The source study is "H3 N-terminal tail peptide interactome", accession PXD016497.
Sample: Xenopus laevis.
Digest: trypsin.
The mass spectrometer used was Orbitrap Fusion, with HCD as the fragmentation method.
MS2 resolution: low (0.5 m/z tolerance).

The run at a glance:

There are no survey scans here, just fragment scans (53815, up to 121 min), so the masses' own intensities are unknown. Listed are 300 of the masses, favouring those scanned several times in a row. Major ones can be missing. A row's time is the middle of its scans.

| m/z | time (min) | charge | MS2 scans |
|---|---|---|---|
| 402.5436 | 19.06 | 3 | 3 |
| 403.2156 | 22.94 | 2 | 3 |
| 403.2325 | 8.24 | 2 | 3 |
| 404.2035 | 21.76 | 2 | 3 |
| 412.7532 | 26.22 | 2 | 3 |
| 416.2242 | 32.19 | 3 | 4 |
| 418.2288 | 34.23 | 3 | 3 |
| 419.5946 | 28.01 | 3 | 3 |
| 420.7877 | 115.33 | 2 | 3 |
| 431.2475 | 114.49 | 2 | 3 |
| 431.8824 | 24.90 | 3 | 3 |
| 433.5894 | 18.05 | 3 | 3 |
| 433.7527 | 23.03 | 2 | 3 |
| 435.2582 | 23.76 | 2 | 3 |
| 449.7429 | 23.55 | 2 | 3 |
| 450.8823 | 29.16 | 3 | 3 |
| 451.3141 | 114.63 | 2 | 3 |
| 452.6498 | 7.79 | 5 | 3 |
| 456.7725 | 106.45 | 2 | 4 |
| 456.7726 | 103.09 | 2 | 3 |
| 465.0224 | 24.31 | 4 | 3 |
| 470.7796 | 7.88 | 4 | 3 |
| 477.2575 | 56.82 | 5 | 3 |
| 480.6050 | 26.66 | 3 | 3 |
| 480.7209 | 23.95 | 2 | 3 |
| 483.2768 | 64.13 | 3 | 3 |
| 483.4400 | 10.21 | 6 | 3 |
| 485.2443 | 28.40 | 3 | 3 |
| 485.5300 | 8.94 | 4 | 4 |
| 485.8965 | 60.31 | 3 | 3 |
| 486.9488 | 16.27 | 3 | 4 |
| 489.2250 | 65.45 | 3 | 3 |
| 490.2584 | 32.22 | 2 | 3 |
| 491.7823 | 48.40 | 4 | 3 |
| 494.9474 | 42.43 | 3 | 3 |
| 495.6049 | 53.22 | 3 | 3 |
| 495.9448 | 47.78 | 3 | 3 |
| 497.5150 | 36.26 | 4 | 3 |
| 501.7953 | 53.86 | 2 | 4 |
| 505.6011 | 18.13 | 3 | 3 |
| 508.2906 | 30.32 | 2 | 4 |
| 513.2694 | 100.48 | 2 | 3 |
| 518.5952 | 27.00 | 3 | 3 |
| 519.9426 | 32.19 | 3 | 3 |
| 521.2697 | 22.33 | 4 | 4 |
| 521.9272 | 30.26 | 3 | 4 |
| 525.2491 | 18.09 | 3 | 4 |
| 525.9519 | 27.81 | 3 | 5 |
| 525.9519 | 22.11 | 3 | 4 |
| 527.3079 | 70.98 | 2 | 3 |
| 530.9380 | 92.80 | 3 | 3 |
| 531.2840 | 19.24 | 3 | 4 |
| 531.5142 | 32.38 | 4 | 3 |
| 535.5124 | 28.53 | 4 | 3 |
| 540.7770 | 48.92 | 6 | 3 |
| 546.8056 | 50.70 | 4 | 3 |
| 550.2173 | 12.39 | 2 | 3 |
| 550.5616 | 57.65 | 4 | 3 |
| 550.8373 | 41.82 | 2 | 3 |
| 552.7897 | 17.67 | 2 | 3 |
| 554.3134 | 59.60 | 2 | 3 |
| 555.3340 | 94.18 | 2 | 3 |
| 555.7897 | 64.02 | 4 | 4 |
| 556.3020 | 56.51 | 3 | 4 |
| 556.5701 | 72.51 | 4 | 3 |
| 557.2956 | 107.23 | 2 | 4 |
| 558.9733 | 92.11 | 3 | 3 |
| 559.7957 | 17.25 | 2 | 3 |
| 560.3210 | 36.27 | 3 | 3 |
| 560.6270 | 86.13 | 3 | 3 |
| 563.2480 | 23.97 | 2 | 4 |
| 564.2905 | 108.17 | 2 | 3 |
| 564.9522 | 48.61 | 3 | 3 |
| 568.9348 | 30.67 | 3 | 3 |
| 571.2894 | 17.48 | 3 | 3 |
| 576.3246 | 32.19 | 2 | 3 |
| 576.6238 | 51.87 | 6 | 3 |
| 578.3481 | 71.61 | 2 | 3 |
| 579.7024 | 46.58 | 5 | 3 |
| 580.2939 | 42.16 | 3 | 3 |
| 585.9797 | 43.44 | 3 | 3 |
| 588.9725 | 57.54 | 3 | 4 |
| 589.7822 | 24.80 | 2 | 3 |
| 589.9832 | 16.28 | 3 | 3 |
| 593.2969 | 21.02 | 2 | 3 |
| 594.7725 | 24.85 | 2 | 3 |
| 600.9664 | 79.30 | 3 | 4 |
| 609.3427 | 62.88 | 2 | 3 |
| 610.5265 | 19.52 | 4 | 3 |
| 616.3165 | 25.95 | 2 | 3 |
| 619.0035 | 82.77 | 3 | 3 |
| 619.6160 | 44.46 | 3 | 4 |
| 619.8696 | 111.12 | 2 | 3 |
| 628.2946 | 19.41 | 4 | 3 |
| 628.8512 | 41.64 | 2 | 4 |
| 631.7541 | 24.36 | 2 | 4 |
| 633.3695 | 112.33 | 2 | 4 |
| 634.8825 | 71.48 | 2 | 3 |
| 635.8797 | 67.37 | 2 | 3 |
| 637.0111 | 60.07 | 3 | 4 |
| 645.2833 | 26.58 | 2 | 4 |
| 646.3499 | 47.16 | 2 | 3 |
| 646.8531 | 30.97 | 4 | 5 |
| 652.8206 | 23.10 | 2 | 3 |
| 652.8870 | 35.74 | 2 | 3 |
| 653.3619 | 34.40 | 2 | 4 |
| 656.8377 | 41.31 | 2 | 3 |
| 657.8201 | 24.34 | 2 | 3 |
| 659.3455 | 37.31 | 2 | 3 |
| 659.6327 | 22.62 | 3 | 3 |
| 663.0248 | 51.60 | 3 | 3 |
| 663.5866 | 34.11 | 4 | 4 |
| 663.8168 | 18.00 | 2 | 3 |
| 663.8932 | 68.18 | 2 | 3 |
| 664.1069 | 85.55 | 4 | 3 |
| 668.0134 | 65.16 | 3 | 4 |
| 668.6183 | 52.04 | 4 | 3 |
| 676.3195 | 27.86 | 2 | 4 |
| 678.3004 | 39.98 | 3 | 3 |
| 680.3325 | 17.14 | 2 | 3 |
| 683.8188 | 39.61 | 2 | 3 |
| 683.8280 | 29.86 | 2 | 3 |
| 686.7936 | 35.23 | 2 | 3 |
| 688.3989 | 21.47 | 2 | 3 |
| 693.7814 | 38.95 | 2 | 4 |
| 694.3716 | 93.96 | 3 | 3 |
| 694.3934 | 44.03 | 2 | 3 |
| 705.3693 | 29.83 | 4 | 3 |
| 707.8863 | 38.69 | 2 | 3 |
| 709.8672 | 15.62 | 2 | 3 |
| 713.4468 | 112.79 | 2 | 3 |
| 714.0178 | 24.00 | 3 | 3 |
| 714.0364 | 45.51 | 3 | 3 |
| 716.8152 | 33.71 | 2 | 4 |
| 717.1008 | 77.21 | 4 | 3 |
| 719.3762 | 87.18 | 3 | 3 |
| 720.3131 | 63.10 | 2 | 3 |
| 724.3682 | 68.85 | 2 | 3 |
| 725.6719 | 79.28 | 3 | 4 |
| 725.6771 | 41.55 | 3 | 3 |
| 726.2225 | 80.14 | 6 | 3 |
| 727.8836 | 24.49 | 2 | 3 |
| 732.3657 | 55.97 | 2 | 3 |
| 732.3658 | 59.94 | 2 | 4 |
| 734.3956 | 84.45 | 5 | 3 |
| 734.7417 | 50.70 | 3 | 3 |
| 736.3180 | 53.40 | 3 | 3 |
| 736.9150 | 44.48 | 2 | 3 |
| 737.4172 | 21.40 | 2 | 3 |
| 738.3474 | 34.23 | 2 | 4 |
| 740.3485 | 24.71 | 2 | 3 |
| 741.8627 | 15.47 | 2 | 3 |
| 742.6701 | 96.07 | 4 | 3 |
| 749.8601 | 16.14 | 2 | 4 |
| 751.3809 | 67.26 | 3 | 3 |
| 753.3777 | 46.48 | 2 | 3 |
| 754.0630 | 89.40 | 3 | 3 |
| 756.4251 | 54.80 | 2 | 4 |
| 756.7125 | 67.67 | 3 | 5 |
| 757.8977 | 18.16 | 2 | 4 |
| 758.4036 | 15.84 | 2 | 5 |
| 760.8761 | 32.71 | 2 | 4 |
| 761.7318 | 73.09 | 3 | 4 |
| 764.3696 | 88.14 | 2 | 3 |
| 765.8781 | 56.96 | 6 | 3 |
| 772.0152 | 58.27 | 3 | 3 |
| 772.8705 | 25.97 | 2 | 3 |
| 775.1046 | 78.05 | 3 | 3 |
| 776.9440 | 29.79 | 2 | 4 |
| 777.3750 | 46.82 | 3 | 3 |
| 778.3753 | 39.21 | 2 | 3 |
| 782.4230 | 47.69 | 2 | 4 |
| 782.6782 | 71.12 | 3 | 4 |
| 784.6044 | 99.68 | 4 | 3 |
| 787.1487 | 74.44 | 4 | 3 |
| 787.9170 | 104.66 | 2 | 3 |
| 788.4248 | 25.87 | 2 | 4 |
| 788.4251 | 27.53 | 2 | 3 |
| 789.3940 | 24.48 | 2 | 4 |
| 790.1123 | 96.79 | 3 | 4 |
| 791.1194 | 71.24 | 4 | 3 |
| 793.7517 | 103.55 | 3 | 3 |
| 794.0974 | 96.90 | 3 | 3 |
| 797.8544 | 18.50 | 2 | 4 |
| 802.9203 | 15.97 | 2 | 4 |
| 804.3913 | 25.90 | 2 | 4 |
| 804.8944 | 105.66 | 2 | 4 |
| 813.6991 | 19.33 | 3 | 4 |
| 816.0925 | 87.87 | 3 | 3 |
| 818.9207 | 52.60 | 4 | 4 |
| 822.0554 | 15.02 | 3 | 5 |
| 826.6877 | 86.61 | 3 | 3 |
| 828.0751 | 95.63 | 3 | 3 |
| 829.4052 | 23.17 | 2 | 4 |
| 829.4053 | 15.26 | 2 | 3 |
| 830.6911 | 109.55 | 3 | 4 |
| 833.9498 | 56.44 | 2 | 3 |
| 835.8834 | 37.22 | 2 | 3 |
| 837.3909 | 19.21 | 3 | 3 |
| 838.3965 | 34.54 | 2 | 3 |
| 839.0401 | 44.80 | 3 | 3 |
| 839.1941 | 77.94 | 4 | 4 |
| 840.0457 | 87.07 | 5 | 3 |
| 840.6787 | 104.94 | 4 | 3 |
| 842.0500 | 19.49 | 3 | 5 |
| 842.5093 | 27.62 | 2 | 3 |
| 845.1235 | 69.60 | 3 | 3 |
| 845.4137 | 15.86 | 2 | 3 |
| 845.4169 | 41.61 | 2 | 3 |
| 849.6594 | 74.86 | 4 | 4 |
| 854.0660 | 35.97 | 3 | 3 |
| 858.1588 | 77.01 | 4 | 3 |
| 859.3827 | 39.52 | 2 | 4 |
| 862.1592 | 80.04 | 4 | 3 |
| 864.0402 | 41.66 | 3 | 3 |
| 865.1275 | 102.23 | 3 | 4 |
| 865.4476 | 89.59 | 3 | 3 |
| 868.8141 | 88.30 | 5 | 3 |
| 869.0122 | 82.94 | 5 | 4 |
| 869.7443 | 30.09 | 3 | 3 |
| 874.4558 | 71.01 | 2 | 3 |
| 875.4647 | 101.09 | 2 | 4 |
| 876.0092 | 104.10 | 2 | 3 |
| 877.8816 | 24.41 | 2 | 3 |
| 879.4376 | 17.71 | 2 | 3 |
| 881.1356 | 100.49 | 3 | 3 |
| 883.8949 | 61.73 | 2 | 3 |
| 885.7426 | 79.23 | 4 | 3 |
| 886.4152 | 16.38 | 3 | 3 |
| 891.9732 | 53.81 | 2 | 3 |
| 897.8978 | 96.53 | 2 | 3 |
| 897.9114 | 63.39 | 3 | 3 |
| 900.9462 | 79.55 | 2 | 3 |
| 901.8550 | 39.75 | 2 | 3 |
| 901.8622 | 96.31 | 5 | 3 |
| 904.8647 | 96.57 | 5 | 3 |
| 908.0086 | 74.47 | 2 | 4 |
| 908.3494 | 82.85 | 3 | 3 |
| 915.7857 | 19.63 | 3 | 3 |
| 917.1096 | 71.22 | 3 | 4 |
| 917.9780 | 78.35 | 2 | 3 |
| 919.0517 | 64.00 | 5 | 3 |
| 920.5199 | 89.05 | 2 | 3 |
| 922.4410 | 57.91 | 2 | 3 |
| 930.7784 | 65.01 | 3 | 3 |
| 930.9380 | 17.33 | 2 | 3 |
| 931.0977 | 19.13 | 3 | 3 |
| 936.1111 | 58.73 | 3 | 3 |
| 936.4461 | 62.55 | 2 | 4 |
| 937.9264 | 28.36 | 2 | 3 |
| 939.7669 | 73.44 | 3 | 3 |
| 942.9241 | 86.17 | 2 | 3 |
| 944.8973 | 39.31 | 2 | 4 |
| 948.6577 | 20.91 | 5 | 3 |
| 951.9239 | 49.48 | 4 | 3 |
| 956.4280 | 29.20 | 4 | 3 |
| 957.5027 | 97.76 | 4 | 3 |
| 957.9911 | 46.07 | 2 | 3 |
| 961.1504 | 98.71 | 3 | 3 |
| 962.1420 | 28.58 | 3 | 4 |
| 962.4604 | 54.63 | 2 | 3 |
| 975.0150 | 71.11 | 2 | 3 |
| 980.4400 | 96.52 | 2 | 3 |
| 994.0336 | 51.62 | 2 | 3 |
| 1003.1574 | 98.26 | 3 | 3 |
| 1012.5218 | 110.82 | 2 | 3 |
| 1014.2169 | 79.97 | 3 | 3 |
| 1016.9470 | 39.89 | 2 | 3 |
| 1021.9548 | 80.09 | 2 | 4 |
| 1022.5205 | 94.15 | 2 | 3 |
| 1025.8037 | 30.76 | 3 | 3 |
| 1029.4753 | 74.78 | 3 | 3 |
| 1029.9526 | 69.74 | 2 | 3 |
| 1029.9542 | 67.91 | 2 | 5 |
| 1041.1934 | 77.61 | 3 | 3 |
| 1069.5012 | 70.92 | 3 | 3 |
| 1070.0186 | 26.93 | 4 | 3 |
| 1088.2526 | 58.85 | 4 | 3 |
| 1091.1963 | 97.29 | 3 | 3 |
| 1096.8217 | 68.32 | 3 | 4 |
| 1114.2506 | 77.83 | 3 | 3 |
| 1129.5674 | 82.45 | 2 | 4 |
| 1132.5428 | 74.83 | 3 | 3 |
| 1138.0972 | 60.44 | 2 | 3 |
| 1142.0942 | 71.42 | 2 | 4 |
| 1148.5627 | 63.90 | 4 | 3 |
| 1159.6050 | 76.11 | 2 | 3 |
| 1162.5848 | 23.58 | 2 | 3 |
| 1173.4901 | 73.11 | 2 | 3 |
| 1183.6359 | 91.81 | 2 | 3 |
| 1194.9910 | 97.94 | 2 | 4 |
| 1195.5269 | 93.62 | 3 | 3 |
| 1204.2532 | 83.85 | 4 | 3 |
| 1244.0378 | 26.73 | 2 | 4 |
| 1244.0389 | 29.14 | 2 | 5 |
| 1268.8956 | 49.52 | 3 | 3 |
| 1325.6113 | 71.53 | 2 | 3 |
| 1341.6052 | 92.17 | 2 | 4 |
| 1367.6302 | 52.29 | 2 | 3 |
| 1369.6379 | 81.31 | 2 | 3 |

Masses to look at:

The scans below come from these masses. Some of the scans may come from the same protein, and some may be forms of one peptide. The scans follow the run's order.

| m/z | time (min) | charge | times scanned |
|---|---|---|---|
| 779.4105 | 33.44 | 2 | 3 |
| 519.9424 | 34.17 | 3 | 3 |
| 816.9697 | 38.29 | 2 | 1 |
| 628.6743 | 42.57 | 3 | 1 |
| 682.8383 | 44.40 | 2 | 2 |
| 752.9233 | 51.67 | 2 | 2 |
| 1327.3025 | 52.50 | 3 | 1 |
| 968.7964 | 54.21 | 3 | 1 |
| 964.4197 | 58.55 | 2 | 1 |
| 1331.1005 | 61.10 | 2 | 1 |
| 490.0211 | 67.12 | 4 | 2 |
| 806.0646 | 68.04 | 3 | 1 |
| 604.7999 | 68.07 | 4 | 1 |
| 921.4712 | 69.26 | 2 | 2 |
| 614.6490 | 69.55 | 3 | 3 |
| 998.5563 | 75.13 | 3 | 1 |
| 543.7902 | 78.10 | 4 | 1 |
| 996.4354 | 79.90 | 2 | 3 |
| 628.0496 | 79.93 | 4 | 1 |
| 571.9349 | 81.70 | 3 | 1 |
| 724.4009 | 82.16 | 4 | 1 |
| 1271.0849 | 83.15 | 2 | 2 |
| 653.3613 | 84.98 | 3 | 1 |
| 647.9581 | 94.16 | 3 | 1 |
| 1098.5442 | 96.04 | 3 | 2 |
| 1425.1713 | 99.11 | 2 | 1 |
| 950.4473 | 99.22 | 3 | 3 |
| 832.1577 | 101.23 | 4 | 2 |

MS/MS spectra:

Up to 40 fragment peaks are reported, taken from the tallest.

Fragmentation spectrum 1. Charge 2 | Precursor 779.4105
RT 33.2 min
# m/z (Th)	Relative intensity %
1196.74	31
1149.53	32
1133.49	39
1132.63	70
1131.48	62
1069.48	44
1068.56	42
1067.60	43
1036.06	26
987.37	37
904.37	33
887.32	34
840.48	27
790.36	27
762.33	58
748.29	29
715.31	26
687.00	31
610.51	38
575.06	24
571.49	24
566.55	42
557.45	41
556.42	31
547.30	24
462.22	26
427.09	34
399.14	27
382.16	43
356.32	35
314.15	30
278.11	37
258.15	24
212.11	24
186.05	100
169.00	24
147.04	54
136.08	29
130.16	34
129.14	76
First choice: GQIGAPM(ox)PGKVIDMK (confidence 0.99)
From: Pyruvate carboxylase (LOC108715122, A0A1L8GCZ4)
Explained peaks: y1+ at 147.04; y2+ at 278.11; y7+ at 790.36; y8+ at 887.32; y10+ at 1131.48; y10++ at 566.55; y13++ at 687.00; b2+ at 186.05; b5+ at 427.09; y6-H2O+ at 715.31; b2-NH3+ at 169.00; a5+ at 399.14

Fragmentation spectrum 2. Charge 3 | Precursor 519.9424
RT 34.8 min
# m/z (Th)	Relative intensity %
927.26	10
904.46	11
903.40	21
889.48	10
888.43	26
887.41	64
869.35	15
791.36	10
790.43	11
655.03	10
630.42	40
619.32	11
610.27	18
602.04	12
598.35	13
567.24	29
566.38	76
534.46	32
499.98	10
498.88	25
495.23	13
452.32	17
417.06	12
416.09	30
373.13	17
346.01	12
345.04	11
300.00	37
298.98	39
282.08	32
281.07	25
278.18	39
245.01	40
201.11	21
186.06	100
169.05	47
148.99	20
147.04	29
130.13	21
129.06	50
The same neutral mass as scan 1, at another charge, but 2 min later. Shared peaks include that scan's b2+, y1+, y2+, y7+, y8+ and y10++.
First choice: GQIGAPM(ox)PGKVIDMK (confidence 0.95)
From: Pyruvate carboxylase (LOC108715122, A0A1L8GCZ4)
Explained peaks: y1+ at 147.04; y2+ at 278.18; y7+ at 790.43; y8+ at 887.41; y10++ at 566.38; y11++ at 602.04; y12++ at 630.42; b2+ at 186.06; b3+ at 298.98; y1-H2O+ at 129.06; b3-H2O+ at 281.07; b3-NH3+ at 282.08; y8+ M+1 at 888.43

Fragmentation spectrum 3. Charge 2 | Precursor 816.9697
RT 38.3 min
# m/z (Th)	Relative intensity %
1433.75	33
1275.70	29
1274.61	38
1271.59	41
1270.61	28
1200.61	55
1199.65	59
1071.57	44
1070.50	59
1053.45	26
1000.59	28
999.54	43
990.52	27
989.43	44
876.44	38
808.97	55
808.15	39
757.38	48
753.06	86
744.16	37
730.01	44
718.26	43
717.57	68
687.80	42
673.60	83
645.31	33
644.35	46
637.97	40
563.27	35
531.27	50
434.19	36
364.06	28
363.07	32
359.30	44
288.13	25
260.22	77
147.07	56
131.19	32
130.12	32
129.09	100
First choice: KAYAEANKILGDVIK (confidence 0.99)
From: Pyruvate carboxylase (LOC108715122, A0A1L8GCZ4)
Explained peaks: y1+ at 147.07; y2+ at 260.22; y3+ at 359.30; y5+ at 531.27; y6+ at 644.35; y7+ at 757.38; y9+ at 999.54; y10+ at 1070.50; y11+ at 1199.65; y12+ at 1270.61; y13+ at 1433.75; y13++ at 717.57; y14++ at 753.06; b3+ at 363.07; b4+ at 434.19; b5+ at 563.27; b8+ at 876.44; b9+ at 989.43; b12+ at 1274.61; b12++ at 637.97; y1-H2O+ at 129.09; y10-NH3+ at 1053.45; p-H2O++ at 808.15; b9+ M+1 at 990.52; y9+ M+1 at 1000.59; y10+ M+1 at 1071.57; y11+ M+1 at 1200.61; b12+ M+1 at 1275.70

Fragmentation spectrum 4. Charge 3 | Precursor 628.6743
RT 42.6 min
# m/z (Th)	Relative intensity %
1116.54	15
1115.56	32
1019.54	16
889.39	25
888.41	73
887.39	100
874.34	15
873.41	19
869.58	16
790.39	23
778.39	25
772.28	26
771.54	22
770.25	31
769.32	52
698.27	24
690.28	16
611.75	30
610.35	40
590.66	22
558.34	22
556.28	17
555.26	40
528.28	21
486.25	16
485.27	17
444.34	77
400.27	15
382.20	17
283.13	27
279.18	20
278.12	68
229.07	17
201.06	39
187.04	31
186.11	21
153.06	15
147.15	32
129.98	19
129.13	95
Compared with scan 1, this peptide measures about 326.19 Da heavier. The peaks in common include scan 1's y1+, y2+, y7+ and y8+.
First choice: DVKGQIGAPMPGKVIDMK (confidence 0.99)
From: Pyruvate carboxylase (LOC108715122, A0A1L8GCZ4)
Explained peaks: y1+ at 147.15; y2+ at 278.12; y7+ at 790.39; y8+ at 887.39; y8++ at 444.34; y10+ at 1115.56; y10++ at 558.34; y15++ at 771.54; y17+++ at 590.66; b4+ at 400.27; b4++ at 201.06; b5+ at 528.28; b7+ at 698.27; b8+ at 769.32; b14++ at 690.28; b17++ at 869.58; y1-H2O+ at 129.13; b4-H2O+ at 382.20; a2+ at 187.04; b8+ M+1 at 770.25; y8+ M+1 at 888.41; y10+ M+1 at 1116.54

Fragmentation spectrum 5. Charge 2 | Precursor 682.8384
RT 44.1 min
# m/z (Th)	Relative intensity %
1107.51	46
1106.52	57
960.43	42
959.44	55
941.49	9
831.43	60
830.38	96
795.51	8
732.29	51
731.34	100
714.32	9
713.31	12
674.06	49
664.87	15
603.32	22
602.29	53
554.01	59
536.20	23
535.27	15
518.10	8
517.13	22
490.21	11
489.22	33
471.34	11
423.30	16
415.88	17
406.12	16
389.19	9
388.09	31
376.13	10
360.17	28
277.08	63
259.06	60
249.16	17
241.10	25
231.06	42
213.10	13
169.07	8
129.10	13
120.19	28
First choice: EEFEVELERGK (confidence 0.99)
From: Pyruvate carboxylase (LOC108715122, A0A1L8GCZ4)
Explained peaks: y3+ at 360.17; y4+ at 489.22; y5+ at 602.29; y6+ at 731.34; y7+ at 830.38; y7++ at 415.88; y8+ at 959.44; y9+ at 1106.52; y9++ at 554.01; b2+ at 259.06; b3+ at 406.12; b4+ at 535.27; y1-H2O+ at 129.10; y6-H2O+ at 713.31; y8-H2O+ at 941.49; b2-H2O+ at 241.10; b3-H2O+ at 388.09; b4-H2O+ at 517.13; a2+ at 231.06; y8-H2O++ or y4-H2O+ at 471.34; p-H2O++ at 674.06; Imm-F at 120.19; b3-H2O+ M+1 at 389.19; y4+ M+1 at 490.21; y5+ M+1 at 603.32; y6+ M+1 at 732.29; y7+ M+1 at 831.43; y8+ M+1 at 960.43; y9+ M+1 at 1107.51

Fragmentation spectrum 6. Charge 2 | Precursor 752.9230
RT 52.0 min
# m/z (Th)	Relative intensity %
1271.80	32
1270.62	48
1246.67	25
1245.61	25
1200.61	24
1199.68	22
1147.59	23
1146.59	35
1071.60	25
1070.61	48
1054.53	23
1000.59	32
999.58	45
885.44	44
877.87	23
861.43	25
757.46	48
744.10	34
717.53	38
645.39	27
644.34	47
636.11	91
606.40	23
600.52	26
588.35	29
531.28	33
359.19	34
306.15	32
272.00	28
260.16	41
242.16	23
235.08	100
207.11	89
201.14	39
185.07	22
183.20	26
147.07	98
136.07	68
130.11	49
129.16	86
Relative to scan 3, the neutral mass is about 128.09 Da lighter. The peaks in common include scan 3's y5+, y6+, y7+, y9+, y10+, y11+, y12+ and y13++. Moved by the same mass: scan 3's b3+ to 235.08 (b2+ here), b4+ to 306.15 (b3+ here), b9+ to 861.43 (b8+ here), b12+ to 1146.59 (b11+ here).
First choice: AYAEANKILGDVIK (confidence 0.99)
From: Pyruvate carboxylase (LOC108715122, A0A1L8GCZ4)
Explained peaks: y1+ at 147.07; y2+ at 260.16; y3+ at 359.19; y5+ at 531.28; y6+ at 644.34; y7+ at 757.46; y8+ at 885.44; y9+ at 999.58; y10+ at 1070.61; y11+ at 1199.68; y11++ at 600.52; y12+ at 1270.62; y12++ at 636.11; y13++ at 717.53; b2+ at 235.08; b3+ at 306.15; b8+ at 861.43; b11+ at 1146.59; b12+ at 1245.61; y1-H2O+ at 129.16; y2-H2O+ at 242.16; a2+ at 207.11; p-H2O++ at 744.10; Imm-Y at 136.07; y9+ M+1 at 1000.59; y10+ M+1 at 1071.60; b11+ M+1 at 1147.59; b12+ M+1 at 1246.67; y12+ M+1 at 1271.80

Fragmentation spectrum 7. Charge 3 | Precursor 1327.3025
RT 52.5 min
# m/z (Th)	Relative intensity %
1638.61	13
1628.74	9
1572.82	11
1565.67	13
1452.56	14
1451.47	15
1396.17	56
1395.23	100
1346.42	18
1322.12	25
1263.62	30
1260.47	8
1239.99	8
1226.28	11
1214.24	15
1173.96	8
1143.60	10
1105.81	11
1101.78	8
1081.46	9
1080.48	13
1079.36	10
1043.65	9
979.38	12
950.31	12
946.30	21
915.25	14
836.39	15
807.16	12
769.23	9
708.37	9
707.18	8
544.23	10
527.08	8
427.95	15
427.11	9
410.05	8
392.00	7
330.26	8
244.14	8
First choice: SGNADVYENEIPGGQYTNLHFQAHSMGLGNKFKEVK (confidence 0.90)
From: Pyruvate carboxylase (LOC108715122, A0A1L8GCZ4)
Explained peaks: y17++ at 979.38; y20++ at 1143.60; y26++ at 1451.47; y28++ at 1572.82; b4+ at 330.26; b6+ at 544.23; b7+ at 707.18; b8+ at 836.39; b9+ at 950.31; b10+ at 1079.36; b20++ at 1080.48; b24++ at 1322.12; y10-H2O+ at 1101.78; b5-H2O+ at 427.11; b5-NH3+ at 427.95; b6-NH3+ at 527.08; b18-H2O++ at 946.30; b13+ or y24++ at 1346.42; y29-NH3++ or y29-H2O++ at 1628.74

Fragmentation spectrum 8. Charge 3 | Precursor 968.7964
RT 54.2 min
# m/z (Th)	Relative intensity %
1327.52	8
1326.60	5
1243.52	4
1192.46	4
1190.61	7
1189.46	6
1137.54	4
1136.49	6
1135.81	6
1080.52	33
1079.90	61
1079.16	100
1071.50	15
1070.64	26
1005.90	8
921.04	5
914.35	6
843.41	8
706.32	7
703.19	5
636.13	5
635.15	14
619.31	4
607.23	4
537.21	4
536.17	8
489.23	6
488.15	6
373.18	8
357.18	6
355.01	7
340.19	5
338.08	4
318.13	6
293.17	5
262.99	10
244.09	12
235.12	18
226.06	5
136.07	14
First choice: VYENEIPGGQYTNLHFQAHSMGLGNK (confidence 0.90)
From: Pyruvate carboxylase (LOC108715122, A0A1L8GCZ4)
Explained peaks: y3+ at 318.13; y6+ at 619.31; y7+ at 706.32; y8+ at 843.41; y9+ at 914.35; y11+ at 1189.46; y12+ at 1326.60; y20++ at 1079.16; b2+ at 262.99; b5+ at 635.15; y2-NH3+ at 244.09; y20-NH3++ at 1070.64; a2+ at 235.12; Imm-Y at 136.07; b5+ M+1 at 636.13

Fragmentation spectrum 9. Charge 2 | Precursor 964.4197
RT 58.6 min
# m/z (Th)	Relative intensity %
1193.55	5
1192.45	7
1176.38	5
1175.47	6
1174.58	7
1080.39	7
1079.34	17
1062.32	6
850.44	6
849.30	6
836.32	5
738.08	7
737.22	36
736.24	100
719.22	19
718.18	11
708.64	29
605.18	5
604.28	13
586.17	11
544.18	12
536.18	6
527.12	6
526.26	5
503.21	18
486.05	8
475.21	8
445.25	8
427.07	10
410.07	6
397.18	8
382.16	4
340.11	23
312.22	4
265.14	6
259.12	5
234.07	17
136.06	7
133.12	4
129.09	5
Against scan 7, the neutral mass is about 2052.06 Da lighter. Recurring here: scan 7's b6+, b8+ and b10+.
First choice: SGNADVYENEIPGGQYTN (confidence 0.99)
From: Pyruvate carboxylase (LOC108715122, A0A1L8GCZ4)
Explained peaks: y1+ at 133.12; y2+ at 234.07; y3+ at 397.18; y7+ at 736.24; y8+ at 849.30; b3+ at 259.12; b5+ at 445.25; b6+ at 544.18; b8+ at 836.32; b10+ at 1079.34; b11+ at 1192.45; y7-H2O+ at 718.18; y7-NH3+ at 719.22; b4-H2O+ at 312.22; b5-H2O+ at 427.07; b6-H2O+ at 526.26; b6-NH3+ at 527.12; b10-NH3+ at 1062.32; b11-H2O+ at 1174.58; Imm-Y at 136.06; y7+ M+1 at 737.22; b10+ M+1 at 1080.39; b11+ M+1 at 1193.55

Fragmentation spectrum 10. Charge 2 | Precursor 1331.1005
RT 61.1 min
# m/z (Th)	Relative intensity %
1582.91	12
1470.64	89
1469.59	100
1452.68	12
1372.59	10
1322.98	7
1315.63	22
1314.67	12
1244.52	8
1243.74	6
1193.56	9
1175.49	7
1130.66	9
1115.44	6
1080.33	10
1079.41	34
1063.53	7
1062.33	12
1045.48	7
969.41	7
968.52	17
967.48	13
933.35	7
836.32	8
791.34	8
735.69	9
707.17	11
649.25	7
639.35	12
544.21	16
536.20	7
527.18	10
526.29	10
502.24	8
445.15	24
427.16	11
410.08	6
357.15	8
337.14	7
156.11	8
Relative to scan 9, this peptide measures about 733.36 Da heavier. Recurring here: that scan's b5+, b6+, b8+ and b10+. Moved by the same mass: scan 9's y2+ to 967.48 (y8+ here), y3+ to 1130.66 (y9+ here), y7+ to 1469.59 (y13+ here), y8+ to 1582.91 (y14+ here).
First choice: SGNADVYENEIPGGQYTNLHFQAH (confidence 0.99)
From: Pyruvate carboxylase (LOC108715122, A0A1L8GCZ4)
Explained peaks: y1+ at 156.11; y4+ at 502.24; y5+ at 639.35; y8+ at 967.48; y9+ at 1130.66; y11+ at 1315.63; y12+ at 1372.59; y13+ at 1469.59; y13++ at 735.69; y14+ at 1582.91; b5+ at 445.15; b6+ at 544.21; b7+ at 707.17; b8+ at 836.32; b10+ at 1079.41; y3-H2O+ at 337.14; y13-NH3+ at 1452.68; b5-H2O+ at 427.16; b6-H2O+ at 526.29; b9-NH3+ at 933.35; b10-NH3+ at 1062.33; b11-NH3+ at 1175.49; b23-H2O++ at 1244.52; b10-NH3+ M+1 at 1063.53; b10+ M+1 at 1080.33; y13+ M+1 at 1470.64

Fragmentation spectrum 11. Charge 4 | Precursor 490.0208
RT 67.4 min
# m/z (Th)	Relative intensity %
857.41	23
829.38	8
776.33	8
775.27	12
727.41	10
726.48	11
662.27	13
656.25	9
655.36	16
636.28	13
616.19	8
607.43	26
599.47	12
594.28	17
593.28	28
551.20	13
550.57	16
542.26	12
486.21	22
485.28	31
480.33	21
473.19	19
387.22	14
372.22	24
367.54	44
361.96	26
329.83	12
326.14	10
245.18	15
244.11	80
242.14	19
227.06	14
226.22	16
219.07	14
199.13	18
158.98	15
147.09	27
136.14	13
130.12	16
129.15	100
First choice: AGTHILC(diox)IKDM(ox)AGLLKPK (confidence 0.85)
From: Pyruvate carboxylase (LOC108715122, A0A1L8GCZ4)
Explained peaks: y1+ at 147.09; y2+ at 244.11; y3+ at 372.22; y4+ at 485.28; y6+ at 655.36; y7+ at 726.48; b5+ at 480.33; b6+ at 593.28; b11++ at 616.19; b16++ at 857.41; b11-H2O++ at 607.43; b2+ or y1-H2O+ at 129.15

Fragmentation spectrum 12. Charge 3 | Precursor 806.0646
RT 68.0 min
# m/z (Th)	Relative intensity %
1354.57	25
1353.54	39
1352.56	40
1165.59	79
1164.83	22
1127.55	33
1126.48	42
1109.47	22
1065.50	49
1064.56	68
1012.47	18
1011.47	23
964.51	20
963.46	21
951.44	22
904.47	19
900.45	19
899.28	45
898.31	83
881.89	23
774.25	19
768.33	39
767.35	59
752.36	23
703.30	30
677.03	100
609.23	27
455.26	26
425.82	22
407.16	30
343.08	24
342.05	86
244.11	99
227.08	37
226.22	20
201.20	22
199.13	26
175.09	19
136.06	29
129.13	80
First choice: LKSKYDDITPEDIMSAAMYPK (confidence 0.99)
From: Pyruvate carboxylase (LOC108715122, A0A1L8GCZ4)
Explained peaks: y2+ at 244.11; y3+ at 407.16; y5+ at 609.23; y7+ at 767.35; y8+ at 898.31; y9+ at 1011.47; y10+ at 1126.48; y12+ at 1352.56; y12++ at 677.03; b7++ at 425.82; b8+ at 963.46; b9+ at 1064.56; b12++ at 703.30; b16++ at 904.47; y1-H2O+ at 129.13; y2-NH3+ at 227.08; y10-NH3+ at 1109.47; Imm-Y at 136.06; y8+ M+1 at 899.28; y9+ M+1 at 1012.47; b9+ M+1 at 1065.50; y10+ M+1 at 1127.55; y12+ M+1 at 1353.54

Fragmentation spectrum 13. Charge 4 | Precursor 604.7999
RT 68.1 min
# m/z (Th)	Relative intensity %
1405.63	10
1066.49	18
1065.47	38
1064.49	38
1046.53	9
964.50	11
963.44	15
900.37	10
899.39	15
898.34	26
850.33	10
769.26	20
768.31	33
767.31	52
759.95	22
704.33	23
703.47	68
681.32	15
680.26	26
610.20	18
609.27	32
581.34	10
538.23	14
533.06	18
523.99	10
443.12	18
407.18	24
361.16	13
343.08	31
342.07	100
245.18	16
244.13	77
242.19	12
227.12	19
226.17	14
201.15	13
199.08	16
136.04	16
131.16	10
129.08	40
Same neutral mass as scan 12, at another charge and at about the same time. Recurring here: scan 12's b8+, b9+, b12++, y2+, y3+, y5+, y7+ and y8+.
First choice: LKSKYDDITPEDIMSAAMYPK (confidence 0.99)
From: Pyruvate carboxylase (LOC108715122, A0A1L8GCZ4)
Explained peaks: y2+ at 244.13; y3+ at 407.18; y4+ at 538.23; y5+ at 609.27; y6+ at 680.26; y7+ at 767.31; y8+ at 898.34; b2+ at 242.19; b7+ at 850.33; b8+ at 963.44; b9+ at 1064.49; b9++ at 533.06; b10++ at 581.34; b12+ at 1405.63; b12++ at 703.47; b13++ at 759.95; y1-H2O+ at 129.08; y2-H2O+ at 226.17; y2-NH3+ at 227.12; b9-H2O+ at 1046.53; Imm-Y at 136.04; y7+ M+1 at 768.31; y8+ M+1 at 899.39; b8+ M+1 at 964.50

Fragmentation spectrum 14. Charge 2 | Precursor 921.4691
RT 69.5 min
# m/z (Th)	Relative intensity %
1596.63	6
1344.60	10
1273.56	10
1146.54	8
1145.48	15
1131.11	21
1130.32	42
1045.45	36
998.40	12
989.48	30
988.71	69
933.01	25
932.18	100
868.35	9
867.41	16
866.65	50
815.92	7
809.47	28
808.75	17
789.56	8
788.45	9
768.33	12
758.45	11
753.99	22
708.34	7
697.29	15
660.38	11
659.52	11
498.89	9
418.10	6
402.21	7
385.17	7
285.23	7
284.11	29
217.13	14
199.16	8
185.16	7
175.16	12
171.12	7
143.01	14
First choice: IVGDLAQFMVHNDLNR (confidence 0.90)
From: Pyruvate carboxylase (LOC108715122, A0A1L8GCZ4)
Explained peaks: y1+ at 175.16; y3+ at 402.21; y6+ at 768.33; y7+ at 867.41; y8+ at 998.40; y9+ at 1145.48; y10+ at 1273.56; y11+ at 1344.60; b7+ at 697.29; a2+ at 185.16; y7+ M+1 at 868.35; y9+ M+1 at 1146.54

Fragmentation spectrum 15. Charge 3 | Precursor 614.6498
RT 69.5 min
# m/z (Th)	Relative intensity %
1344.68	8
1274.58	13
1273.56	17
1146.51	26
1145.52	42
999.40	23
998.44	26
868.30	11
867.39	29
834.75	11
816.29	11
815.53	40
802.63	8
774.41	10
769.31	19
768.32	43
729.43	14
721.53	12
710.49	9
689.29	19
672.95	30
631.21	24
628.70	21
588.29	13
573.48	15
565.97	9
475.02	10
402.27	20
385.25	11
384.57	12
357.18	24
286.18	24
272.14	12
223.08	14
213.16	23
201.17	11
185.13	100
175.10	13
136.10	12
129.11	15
The same neutral mass as scan 14, at another charge and at about the same time. Recurring here: scan 14's y1+, y3+, y6+, y7+, y8+, y9+, y10+ and y11+.
First choice: IVGDLAQFMVHNDLNR (confidence 0.99)
From: Pyruvate carboxylase (LOC108715122, A0A1L8GCZ4)
Explained peaks: y1+ at 175.10; y3+ at 402.27; y5+ at 631.21; y6+ at 768.32; y6++ at 384.57; y7+ at 867.39; y8+ at 998.44; y9+ at 1145.52; y9++ at 573.48; y10+ at 1273.56; y11+ at 1344.68; y11++ at 672.95; y12++ at 729.43; y14++ at 815.53; b2+ at 213.16; b15++ at 834.75; y2-NH3+ at 272.14; a2+ at 185.13; a4+ at 357.18; y6+ M+1 at 769.31; y7+ M+1 at 868.30; y9+ M+1 at 1146.51; y10+ M+1 at 1274.58

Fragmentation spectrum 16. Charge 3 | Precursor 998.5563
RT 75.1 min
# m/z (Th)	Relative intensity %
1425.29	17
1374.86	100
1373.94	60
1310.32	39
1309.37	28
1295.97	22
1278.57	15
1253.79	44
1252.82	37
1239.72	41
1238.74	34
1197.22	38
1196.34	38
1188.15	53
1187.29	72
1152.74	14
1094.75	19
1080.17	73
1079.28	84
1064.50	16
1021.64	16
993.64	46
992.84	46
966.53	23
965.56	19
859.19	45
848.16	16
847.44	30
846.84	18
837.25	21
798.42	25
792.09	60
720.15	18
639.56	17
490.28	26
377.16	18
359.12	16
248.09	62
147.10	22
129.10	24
First choice: VLKDLPRIEGRPGATLPPMDFSILETK (confidence 0.90)
From: Pyruvate carboxylase (LOC108715122, A0A1L8GCZ4)
Explained peaks: y1+ at 147.10; y2+ at 248.09; y3+ at 377.16; y4+ at 490.28; y7+ at 837.25; y18++ at 965.56; y23+++ at 846.84; b9+ at 1064.50; b12+ at 1374.86; b20++ at 1079.28; b20+++ at 720.15; b21++ at 1152.74; b22++ at 1196.34; b23++ at 1252.82; b24++ at 1309.37; b25++ at 1373.94; y1-H2O+ at 129.10; y3-H2O+ at 359.12; b22-H2O++ at 1187.29; b11++ or y11++ at 639.56; y16++ or b16++ at 859.19; p-H2O+++ at 992.84

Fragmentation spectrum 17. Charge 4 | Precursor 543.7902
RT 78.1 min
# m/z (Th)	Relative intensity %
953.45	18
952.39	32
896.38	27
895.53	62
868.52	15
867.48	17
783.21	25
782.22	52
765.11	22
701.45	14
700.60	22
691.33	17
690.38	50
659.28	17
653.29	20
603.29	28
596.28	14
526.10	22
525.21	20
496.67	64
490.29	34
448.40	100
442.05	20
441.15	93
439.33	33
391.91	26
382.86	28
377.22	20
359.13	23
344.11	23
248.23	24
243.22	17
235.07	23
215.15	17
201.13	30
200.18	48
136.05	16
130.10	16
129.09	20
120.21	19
Relative to scan 16, this peptide measures about 821.52 Da lighter. The peaks in common include scan 16's y2+, y3+ and y4+. Shifted by that mass: that scan's b9+ to 243.22 (b2+ here).
First choice: IEGRPGATLPPMDFSILETK (confidence 0.99)
From: Pyruvate carboxylase (LOC108715122, A0A1L8GCZ4)
Explained peaks: y2+ at 248.23; y3+ at 377.22; y4+ at 490.29; y5+ at 603.29; y6+ at 690.38; y8+ at 952.39; b2+ at 243.22; b8++ at 391.91; b9+ at 895.53; b9++ at 448.40; b10++ at 496.67; y1-H2O+ at 129.09; y3-H2O+ at 359.13; b13-H2O++ at 659.28; a2+ at 215.15; a5+ at 525.21; a7+ at 653.29; a9+ at 867.48; y14++ or b8+ at 782.22; Imm-F at 120.21; y6+ M+1 at 691.33; b9+ M+1 at 896.38; y8+ M+1 at 953.45

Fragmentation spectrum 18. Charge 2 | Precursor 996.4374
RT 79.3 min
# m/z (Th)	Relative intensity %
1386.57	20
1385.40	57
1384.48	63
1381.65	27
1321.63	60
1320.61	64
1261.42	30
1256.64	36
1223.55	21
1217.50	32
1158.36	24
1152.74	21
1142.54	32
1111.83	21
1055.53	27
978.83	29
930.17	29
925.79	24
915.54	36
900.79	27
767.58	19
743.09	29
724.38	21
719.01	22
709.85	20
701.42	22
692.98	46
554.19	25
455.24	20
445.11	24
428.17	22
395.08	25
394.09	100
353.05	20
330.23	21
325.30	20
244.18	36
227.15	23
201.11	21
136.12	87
First choice: YDDITPEDIM(diox)SAAMYPK (confidence 0.35)
From: Pyruvate carboxylase (LOC108715122, A0A1L8GCZ4), if the peptide is right
Explained peaks: y2+ at 244.18; y8+ at 930.17; y10+ at 1158.36; y12+ at 1384.48; y12++ at 692.98; y13++ at 743.09; b3+ at 394.09; y2-NH3+ at 227.15; b3+ M+1 at 395.08; y12+ M+1 at 1385.40

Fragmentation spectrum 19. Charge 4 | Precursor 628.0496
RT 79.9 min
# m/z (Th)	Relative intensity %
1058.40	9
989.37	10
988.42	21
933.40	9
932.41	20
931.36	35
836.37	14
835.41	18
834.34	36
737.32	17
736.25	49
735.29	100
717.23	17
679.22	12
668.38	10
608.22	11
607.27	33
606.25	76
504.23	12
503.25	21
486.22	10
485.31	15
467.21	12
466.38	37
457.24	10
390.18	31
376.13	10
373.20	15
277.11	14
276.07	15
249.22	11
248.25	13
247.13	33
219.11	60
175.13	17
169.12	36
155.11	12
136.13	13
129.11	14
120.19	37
First choice: VFEEYKDFSTQFGPVECLNTR (confidence 0.99)
From: Pyruvate carboxylase (LOC108715122, A0A1L8GCZ4)
Explained peaks: y1+ at 175.13; y2+ at 276.07; y3+ at 390.18; y4+ at 503.25; y5+ at 606.25; y6+ at 735.29; y7+ at 834.34; y8+ at 931.36; y8++ at 466.38; y9+ at 988.42; b2+ at 247.13; b3+ at 376.13; b5+ at 668.38; b8+ at 1058.40; y3-NH3+ at 373.20; y4-H2O+ at 485.31; a2+ at 219.11; b11-NH3++ or b11-H2O++ at 679.22; y6-H2O+ or y13-H2O++ at 717.23; Imm-F at 120.19; Imm-Y at 136.13; y5+ M+1 at 607.27; y6+ M+1 at 736.25; y7+ M+1 at 835.41; y8+ M+1 at 932.41; y9+ M+1 at 989.37

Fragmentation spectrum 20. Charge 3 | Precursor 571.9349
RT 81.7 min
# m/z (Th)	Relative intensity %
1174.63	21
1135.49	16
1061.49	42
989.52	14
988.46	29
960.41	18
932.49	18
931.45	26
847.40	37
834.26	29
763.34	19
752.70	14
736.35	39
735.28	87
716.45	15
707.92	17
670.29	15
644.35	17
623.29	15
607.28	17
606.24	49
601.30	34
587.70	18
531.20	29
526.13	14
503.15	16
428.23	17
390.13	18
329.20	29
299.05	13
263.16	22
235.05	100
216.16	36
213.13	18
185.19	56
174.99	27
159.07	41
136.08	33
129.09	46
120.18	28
Relative to scan 19, the neutral mass is about 795.39 Da lighter. Recurring here: scan 19's y1+, y3+, y4+, y5+, y6+, y7+, y8+ and y9+. Moved by the same mass: that scan's b8+ to 263.16 (b2+ here).
First choice: DFSTQFGPVECLNTR (confidence 0.99)
From: Pyruvate carboxylase (LOC108715122, A0A1L8GCZ4)
Explained peaks: y1+ at 174.99; y3+ at 390.13; y4+ at 503.15; y5+ at 606.24; y6+ at 735.28; y7+ at 834.26; y8+ at 931.45; y9+ at 988.46; y10+ at 1135.49; b2+ at 263.16; y11-H2O++ at 623.29; a2+ at 235.05; Imm-F at 120.18; y5+ M+1 at 607.28; y6+ M+1 at 736.35; y8+ M+1 at 932.49; y9+ M+1 at 989.52

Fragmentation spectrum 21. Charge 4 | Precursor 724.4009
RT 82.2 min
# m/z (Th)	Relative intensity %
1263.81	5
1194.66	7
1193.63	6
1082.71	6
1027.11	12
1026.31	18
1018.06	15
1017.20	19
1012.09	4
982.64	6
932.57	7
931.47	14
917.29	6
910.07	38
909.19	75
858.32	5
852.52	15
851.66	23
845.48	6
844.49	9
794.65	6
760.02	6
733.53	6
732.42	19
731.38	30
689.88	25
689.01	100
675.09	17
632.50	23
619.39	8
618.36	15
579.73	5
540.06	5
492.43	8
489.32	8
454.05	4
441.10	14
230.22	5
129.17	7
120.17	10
First choice: DLPRIEGRPGATLPPMDFSILETKLK (confidence 0.90)
From: Pyruvate carboxylase (LOC108715122, A0A1L8GCZ4)
Explained peaks: y4+ at 489.32; y5+ at 618.36; y6+ at 731.38; y7+ at 844.49; y9++ at 540.06; y10+ at 1193.63; b12+ at 1263.81; b12++ at 632.50; b13++ at 689.01; b16++ at 851.66; b17++ at 909.19; b18++ at 982.64; b19++ at 1026.31; b20++ at 1082.71; y1-H2O+ at 129.17; b19-H2O++ at 1017.20; b22-H2O++ at 1194.66; y8+ or y17++ at 931.47; Imm-F at 120.17; y5+ M+1 at 619.39; y7+ M+1 at 845.48

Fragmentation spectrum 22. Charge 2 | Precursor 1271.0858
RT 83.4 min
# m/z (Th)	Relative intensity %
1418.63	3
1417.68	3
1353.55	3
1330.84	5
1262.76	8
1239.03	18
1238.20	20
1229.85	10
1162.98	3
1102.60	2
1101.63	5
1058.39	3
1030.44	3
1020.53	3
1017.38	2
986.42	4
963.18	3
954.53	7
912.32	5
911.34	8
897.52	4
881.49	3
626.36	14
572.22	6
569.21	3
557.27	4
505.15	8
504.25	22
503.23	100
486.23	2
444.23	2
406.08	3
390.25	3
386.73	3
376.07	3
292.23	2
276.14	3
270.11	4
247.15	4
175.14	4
Relative to scan 19, the neutral mass is about 31.99 Da heavier. Shared peaks include that scan's b2+, b3+, b8+, y1+, y2+, y3+ and y4+. Moved by the same mass: that scan's y9+ to 1020.53.
First choice: VFEEYKDFSTQFGPVEC(diox)LNTR (confidence 0.85)
From: Pyruvate carboxylase (LOC108715122, A0A1L8GCZ4)
Explained peaks: y1+ at 175.14; y2+ at 276.14; y3+ at 390.25; y4+ at 503.23; y9+ at 1020.53; b2+ at 247.15; b3+ at 376.07; b7+ at 911.34; b8+ at 1058.39; y4-NH3+ at 486.23; a8+ at 1030.44; y4+ M+1 at 504.25; b7+ M+1 at 912.32

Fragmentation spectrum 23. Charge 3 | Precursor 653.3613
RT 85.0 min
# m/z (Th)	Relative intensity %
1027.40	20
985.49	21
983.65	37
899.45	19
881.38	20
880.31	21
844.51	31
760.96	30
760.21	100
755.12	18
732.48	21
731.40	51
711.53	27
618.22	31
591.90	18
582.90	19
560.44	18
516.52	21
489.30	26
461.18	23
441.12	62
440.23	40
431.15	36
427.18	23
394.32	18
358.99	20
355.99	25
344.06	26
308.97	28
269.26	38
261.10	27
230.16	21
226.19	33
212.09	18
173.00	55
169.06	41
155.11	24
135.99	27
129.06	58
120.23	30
Compared with scan 21, the neutral mass is about 936.51 Da lighter. Shared peaks include that scan's y4+, y5+, y6+ and y7+. Shifted by that mass, divided by the ion's charge: that scan's b17++ to 441.12 (b9++ here).
First choice: PGATLPPMDFSILETKLK (confidence 0.99)
From: Pyruvate carboxylase (LOC108715122, A0A1L8GCZ4)
Explained peaks: y4+ at 489.30; y5+ at 618.22; y6+ at 731.40; y7+ at 844.51; y12++ at 711.53; y13++ at 760.21; b2+ at 155.11; b3+ at 226.19; b5+ at 440.23; b6++ at 269.26; b9+ at 880.31; b9++ at 441.12; b10+ at 1027.40; y1-H2O+ at 129.06; Imm-F at 120.23; y6+ M+1 at 732.48

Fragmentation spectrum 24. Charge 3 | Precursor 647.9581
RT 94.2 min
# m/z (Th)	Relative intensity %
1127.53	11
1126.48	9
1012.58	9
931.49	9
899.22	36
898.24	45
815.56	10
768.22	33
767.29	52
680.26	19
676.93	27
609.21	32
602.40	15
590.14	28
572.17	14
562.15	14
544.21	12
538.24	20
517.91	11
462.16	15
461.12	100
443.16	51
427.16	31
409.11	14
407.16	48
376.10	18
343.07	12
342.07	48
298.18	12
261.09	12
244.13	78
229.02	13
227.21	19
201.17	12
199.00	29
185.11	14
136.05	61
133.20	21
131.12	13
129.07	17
Against scan 13, this peptide measures about 474.32 Da lighter. The peaks in common include scan 13's y2+, y3+, y4+, y5+, y6+ and y7+. Shifted by that mass: scan 13's b7+ to 376.10 (b3+ here), b9+ to 590.14 (b5+ here).
First choice: YD(-h2o)DITPEDIMSAAMYPK (confidence 0.80) or YDD(-h2o)ITPEDIMSAAMYPK (confidence 0.05)
From: Pyruvate carboxylase (LOC108715122, A0A1L8GCZ4)
Explained peaks under the best match: y2+ at 244.13; y3+ at 407.16; y4+ at 538.24; y5+ at 609.21; y6+ at 680.26; y7+ at 767.29; y10+ at 1126.48; y12++ at 676.93; b2+ at 261.09; b2++ at 131.12; b3+ at 376.10; b5+ at 590.14; y1-H2O+ at 129.07; b5-H2O+ at 572.17; a4+ at 461.12; a5+ at 562.15; y8+ or b16++ at 898.24; Imm-Y at 136.05

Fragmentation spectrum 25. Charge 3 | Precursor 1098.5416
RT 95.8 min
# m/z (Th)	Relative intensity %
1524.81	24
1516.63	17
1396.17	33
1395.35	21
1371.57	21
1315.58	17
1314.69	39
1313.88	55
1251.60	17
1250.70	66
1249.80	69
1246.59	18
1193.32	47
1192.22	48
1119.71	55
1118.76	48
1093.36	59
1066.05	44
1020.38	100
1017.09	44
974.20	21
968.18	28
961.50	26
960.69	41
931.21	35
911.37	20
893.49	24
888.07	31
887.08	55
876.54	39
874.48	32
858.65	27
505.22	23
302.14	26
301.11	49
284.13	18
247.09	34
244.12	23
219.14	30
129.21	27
First choice: VFEEYKDFSTQFGPVECLNTRLFLEGPK (confidence 0.90)
From: Pyruvate carboxylase (LOC108715122, A0A1L8GCZ4)
Explained peaks: y2+ at 244.12; y3+ at 301.11; y15++ at 858.65; y16++ at 887.08; y17++ at 960.69; y20++ at 1118.76; y21++ at 1192.22; y22++ at 1249.80; y23++ at 1313.88; y23+++ at 876.54; y24++ at 1395.35; b2+ at 247.09; b4+ at 505.22; b7+ at 911.37; b10+ at 1246.59; y1-H2O+ at 129.21; y3-NH3+ at 284.13; b7-H2O+ at 893.49; b26-H2O++ at 1516.63; a2+ at 219.14

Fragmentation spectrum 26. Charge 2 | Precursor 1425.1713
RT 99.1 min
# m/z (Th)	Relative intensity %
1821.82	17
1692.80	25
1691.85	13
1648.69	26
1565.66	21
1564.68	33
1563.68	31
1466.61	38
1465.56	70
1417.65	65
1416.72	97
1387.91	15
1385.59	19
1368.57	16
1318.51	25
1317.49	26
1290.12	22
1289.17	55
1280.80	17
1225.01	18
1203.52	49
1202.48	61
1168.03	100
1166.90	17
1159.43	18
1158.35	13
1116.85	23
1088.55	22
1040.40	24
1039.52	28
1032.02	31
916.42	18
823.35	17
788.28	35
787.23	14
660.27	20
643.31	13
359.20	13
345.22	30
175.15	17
First choice: GTDQDTGIQLEKVFDYSEYWEVAR (confidence 0.99)
From: Pyruvate carboxylase (LOC108715122, A0A1L8GCZ4)
Explained peaks: y1+ at 175.15; y3+ at 345.22; y5+ at 660.27; y6+ at 823.35; y8+ at 1039.52; y9+ at 1202.48; y10+ at 1317.49; y12+ at 1563.68; y13+ at 1691.85; y18++ at 1116.85; y19++ at 1166.90; y20++ at 1225.01; b8+ at 788.28; b9+ at 916.42; b11+ at 1158.35; b13+ at 1385.59; y5-NH3+ at 643.31; b13-NH3+ at 1368.57; y9+ M+1 at 1203.52; y10+ M+1 at 1318.51; y12+ M+1 at 1564.68

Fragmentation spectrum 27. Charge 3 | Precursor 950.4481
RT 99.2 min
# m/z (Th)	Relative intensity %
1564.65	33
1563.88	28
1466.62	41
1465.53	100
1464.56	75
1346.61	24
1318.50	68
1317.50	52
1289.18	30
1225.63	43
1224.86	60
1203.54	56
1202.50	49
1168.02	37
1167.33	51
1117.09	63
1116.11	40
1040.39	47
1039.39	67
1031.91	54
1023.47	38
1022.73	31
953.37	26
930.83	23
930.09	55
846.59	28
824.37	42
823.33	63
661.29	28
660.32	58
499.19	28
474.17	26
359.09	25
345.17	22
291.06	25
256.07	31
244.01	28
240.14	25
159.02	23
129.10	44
Same neutral mass as scan 26, in a different charge state and at about the same time. Shared peaks include scan 26's y3+, y5+, y6+, y8+, y9+, y10+, y19++ and y20++.
First choice: GTDQDTGIQLEKVFDYSEYWEVAR (confidence 0.99)
From: Pyruvate carboxylase (LOC108715122, A0A1L8GCZ4)
Explained peaks: y3+ at 345.17; y4+ at 474.17; y5+ at 660.32; y6+ at 823.33; y8+ at 1039.39; y9+ at 1202.50; y10+ at 1317.50; y11+ at 1464.56; y13++ at 846.59; y16++ at 1031.91; y19++ at 1167.33; y20++ at 1224.86; y22++ at 1346.61; b3-H2O+ at 256.07; b5-H2O+ at 499.19; y5+ M+1 at 661.29; y8+ M+1 at 1040.39

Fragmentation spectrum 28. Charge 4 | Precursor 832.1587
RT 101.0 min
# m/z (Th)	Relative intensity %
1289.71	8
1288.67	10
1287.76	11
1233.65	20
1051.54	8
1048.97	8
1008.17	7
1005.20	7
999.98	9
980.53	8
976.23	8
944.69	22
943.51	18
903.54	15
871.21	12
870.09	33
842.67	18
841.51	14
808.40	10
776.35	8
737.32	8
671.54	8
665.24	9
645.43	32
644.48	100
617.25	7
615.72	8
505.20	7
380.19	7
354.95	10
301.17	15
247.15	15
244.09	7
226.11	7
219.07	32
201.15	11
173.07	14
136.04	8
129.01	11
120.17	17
First choice: VFEEYKDFSTQFGPVEC(diox)LNTRLFLEGPK (confidence 0.35)
From: Pyruvate carboxylase (LOC108715122, A0A1L8GCZ4), if the peptide is right
Explained peaks: y2+ at 244.09; y3+ at 301.17; y11+ at 1287.76; y11++ at 644.48; y13++ at 776.35; b2+ at 247.15; b4+ at 505.20; y1-H2O+ at 129.01; y2-H2O+ at 226.11; b16-H2O++ at 943.51; a2+ at 219.07; Imm-F at 120.17; Imm-Y at 136.04; y11+ M+1 at 1288.67

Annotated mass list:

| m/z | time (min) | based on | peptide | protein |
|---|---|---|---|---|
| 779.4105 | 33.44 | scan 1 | GQIGAPM(ox)PGKVIDMK | Pyruvate carboxylase (A0A1L8GCZ4) |
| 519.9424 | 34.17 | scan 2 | GQIGAPM(ox)PGKVIDMK | Pyruvate carboxylase (A0A1L8GCZ4) |
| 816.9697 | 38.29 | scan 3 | KAYAEANKILGDVIK | Pyruvate carboxylase (A0A1L8GCZ4) |
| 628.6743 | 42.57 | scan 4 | DVKGQIGAPMPGKVIDMK | Pyruvate carboxylase (A0A1L8GCZ4) |
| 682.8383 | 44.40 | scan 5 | EEFEVELERGK | Pyruvate carboxylase (A0A1L8GCZ4) |
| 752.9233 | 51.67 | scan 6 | AYAEANKILGDVIK | Pyruvate carboxylase (A0A1L8GCZ4) |
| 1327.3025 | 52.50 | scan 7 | SGNADVYENEIPGGQYTNLHFQAHSMGLGNKFKEVK | Pyruvate carboxylase (A0A1L8GCZ4) |
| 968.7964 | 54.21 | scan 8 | VYENEIPGGQYTNLHFQAHSMGLGNK | Pyruvate carboxylase (A0A1L8GCZ4) |
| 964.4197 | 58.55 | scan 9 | SGNADVYENEIPGGQYTN | Pyruvate carboxylase (A0A1L8GCZ4) |
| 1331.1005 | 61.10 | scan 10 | SGNADVYENEIPGGQYTNLHFQAH | Pyruvate carboxylase (A0A1L8GCZ4) |
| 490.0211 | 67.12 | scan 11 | AGTHILC(diox)IKDM(ox)AGLLKPK | Pyruvate carboxylase (A0A1L8GCZ4) |
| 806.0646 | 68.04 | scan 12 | LKSKYDDITPEDIMSAAMYPK | Pyruvate carboxylase (A0A1L8GCZ4) |
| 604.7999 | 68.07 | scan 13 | LKSKYDDITPEDIMSAAMYPK | Pyruvate carboxylase (A0A1L8GCZ4) |
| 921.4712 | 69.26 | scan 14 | IVGDLAQFMVHNDLNR | Pyruvate carboxylase (A0A1L8GCZ4) |
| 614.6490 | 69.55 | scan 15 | IVGDLAQFMVHNDLNR | Pyruvate carboxylase (A0A1L8GCZ4) |
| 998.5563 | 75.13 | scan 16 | VLKDLPRIEGRPGATLPPMDFSILETK | Pyruvate carboxylase (A0A1L8GCZ4) |
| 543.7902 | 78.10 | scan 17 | IEGRPGATLPPMDFSILETK | Pyruvate carboxylase (A0A1L8GCZ4) |
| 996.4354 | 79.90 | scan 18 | YDDITPEDIM(diox)SAAMYPK (only a guess) | Pyruvate carboxylase (A0A1L8GCZ4), if the peptide is right |
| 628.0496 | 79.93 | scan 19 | VFEEYKDFSTQFGPVECLNTR | Pyruvate carboxylase (A0A1L8GCZ4) |
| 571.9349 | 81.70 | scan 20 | DFSTQFGPVECLNTR | Pyruvate carboxylase (A0A1L8GCZ4) |
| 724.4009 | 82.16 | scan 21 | DLPRIEGRPGATLPPMDFSILETKLK | Pyruvate carboxylase (A0A1L8GCZ4) |
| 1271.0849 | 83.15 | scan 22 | VFEEYKDFSTQFGPVEC(diox)LNTR | Pyruvate carboxylase (A0A1L8GCZ4) |
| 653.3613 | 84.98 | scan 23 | PGATLPPMDFSILETKLK | Pyruvate carboxylase (A0A1L8GCZ4) |
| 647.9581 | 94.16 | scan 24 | YD(-h2o)DITPEDIMSAAMYPK (site uncertain) | Pyruvate carboxylase (A0A1L8GCZ4) |
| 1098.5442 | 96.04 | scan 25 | VFEEYKDFSTQFGPVECLNTRLFLEGPK | Pyruvate carboxylase (A0A1L8GCZ4) |
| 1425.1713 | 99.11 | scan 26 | GTDQDTGIQLEKVFDYSEYWEVAR | Pyruvate carboxylase (A0A1L8GCZ4) |
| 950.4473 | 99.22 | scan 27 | GTDQDTGIQLEKVFDYSEYWEVAR | Pyruvate carboxylase (A0A1L8GCZ4) |
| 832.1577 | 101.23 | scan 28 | VFEEYKDFSTQFGPVEC(diox)LNTRLFLEGPK (only a guess) | Pyruvate carboxylase (A0A1L8GCZ4), if the peptide is right |

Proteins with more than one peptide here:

- Scans 1, 2, 3, 4, 5, 6, 7, 8, 9, 10, 11, 12, 13, 14, 15, 16, 17, 19, 20, 21, 22, 23, 24, 25, 26 and 27: 21 peptides of Pyruvate carboxylase (LOC108715122, A0A1L8GCZ4). These scans cover residues 733-750, 819-842, 856-906, 913-928, 967-1042, 1045-1055 and 1106-1123 of its 1177 residues. Scans 18 and 28 may belong here too.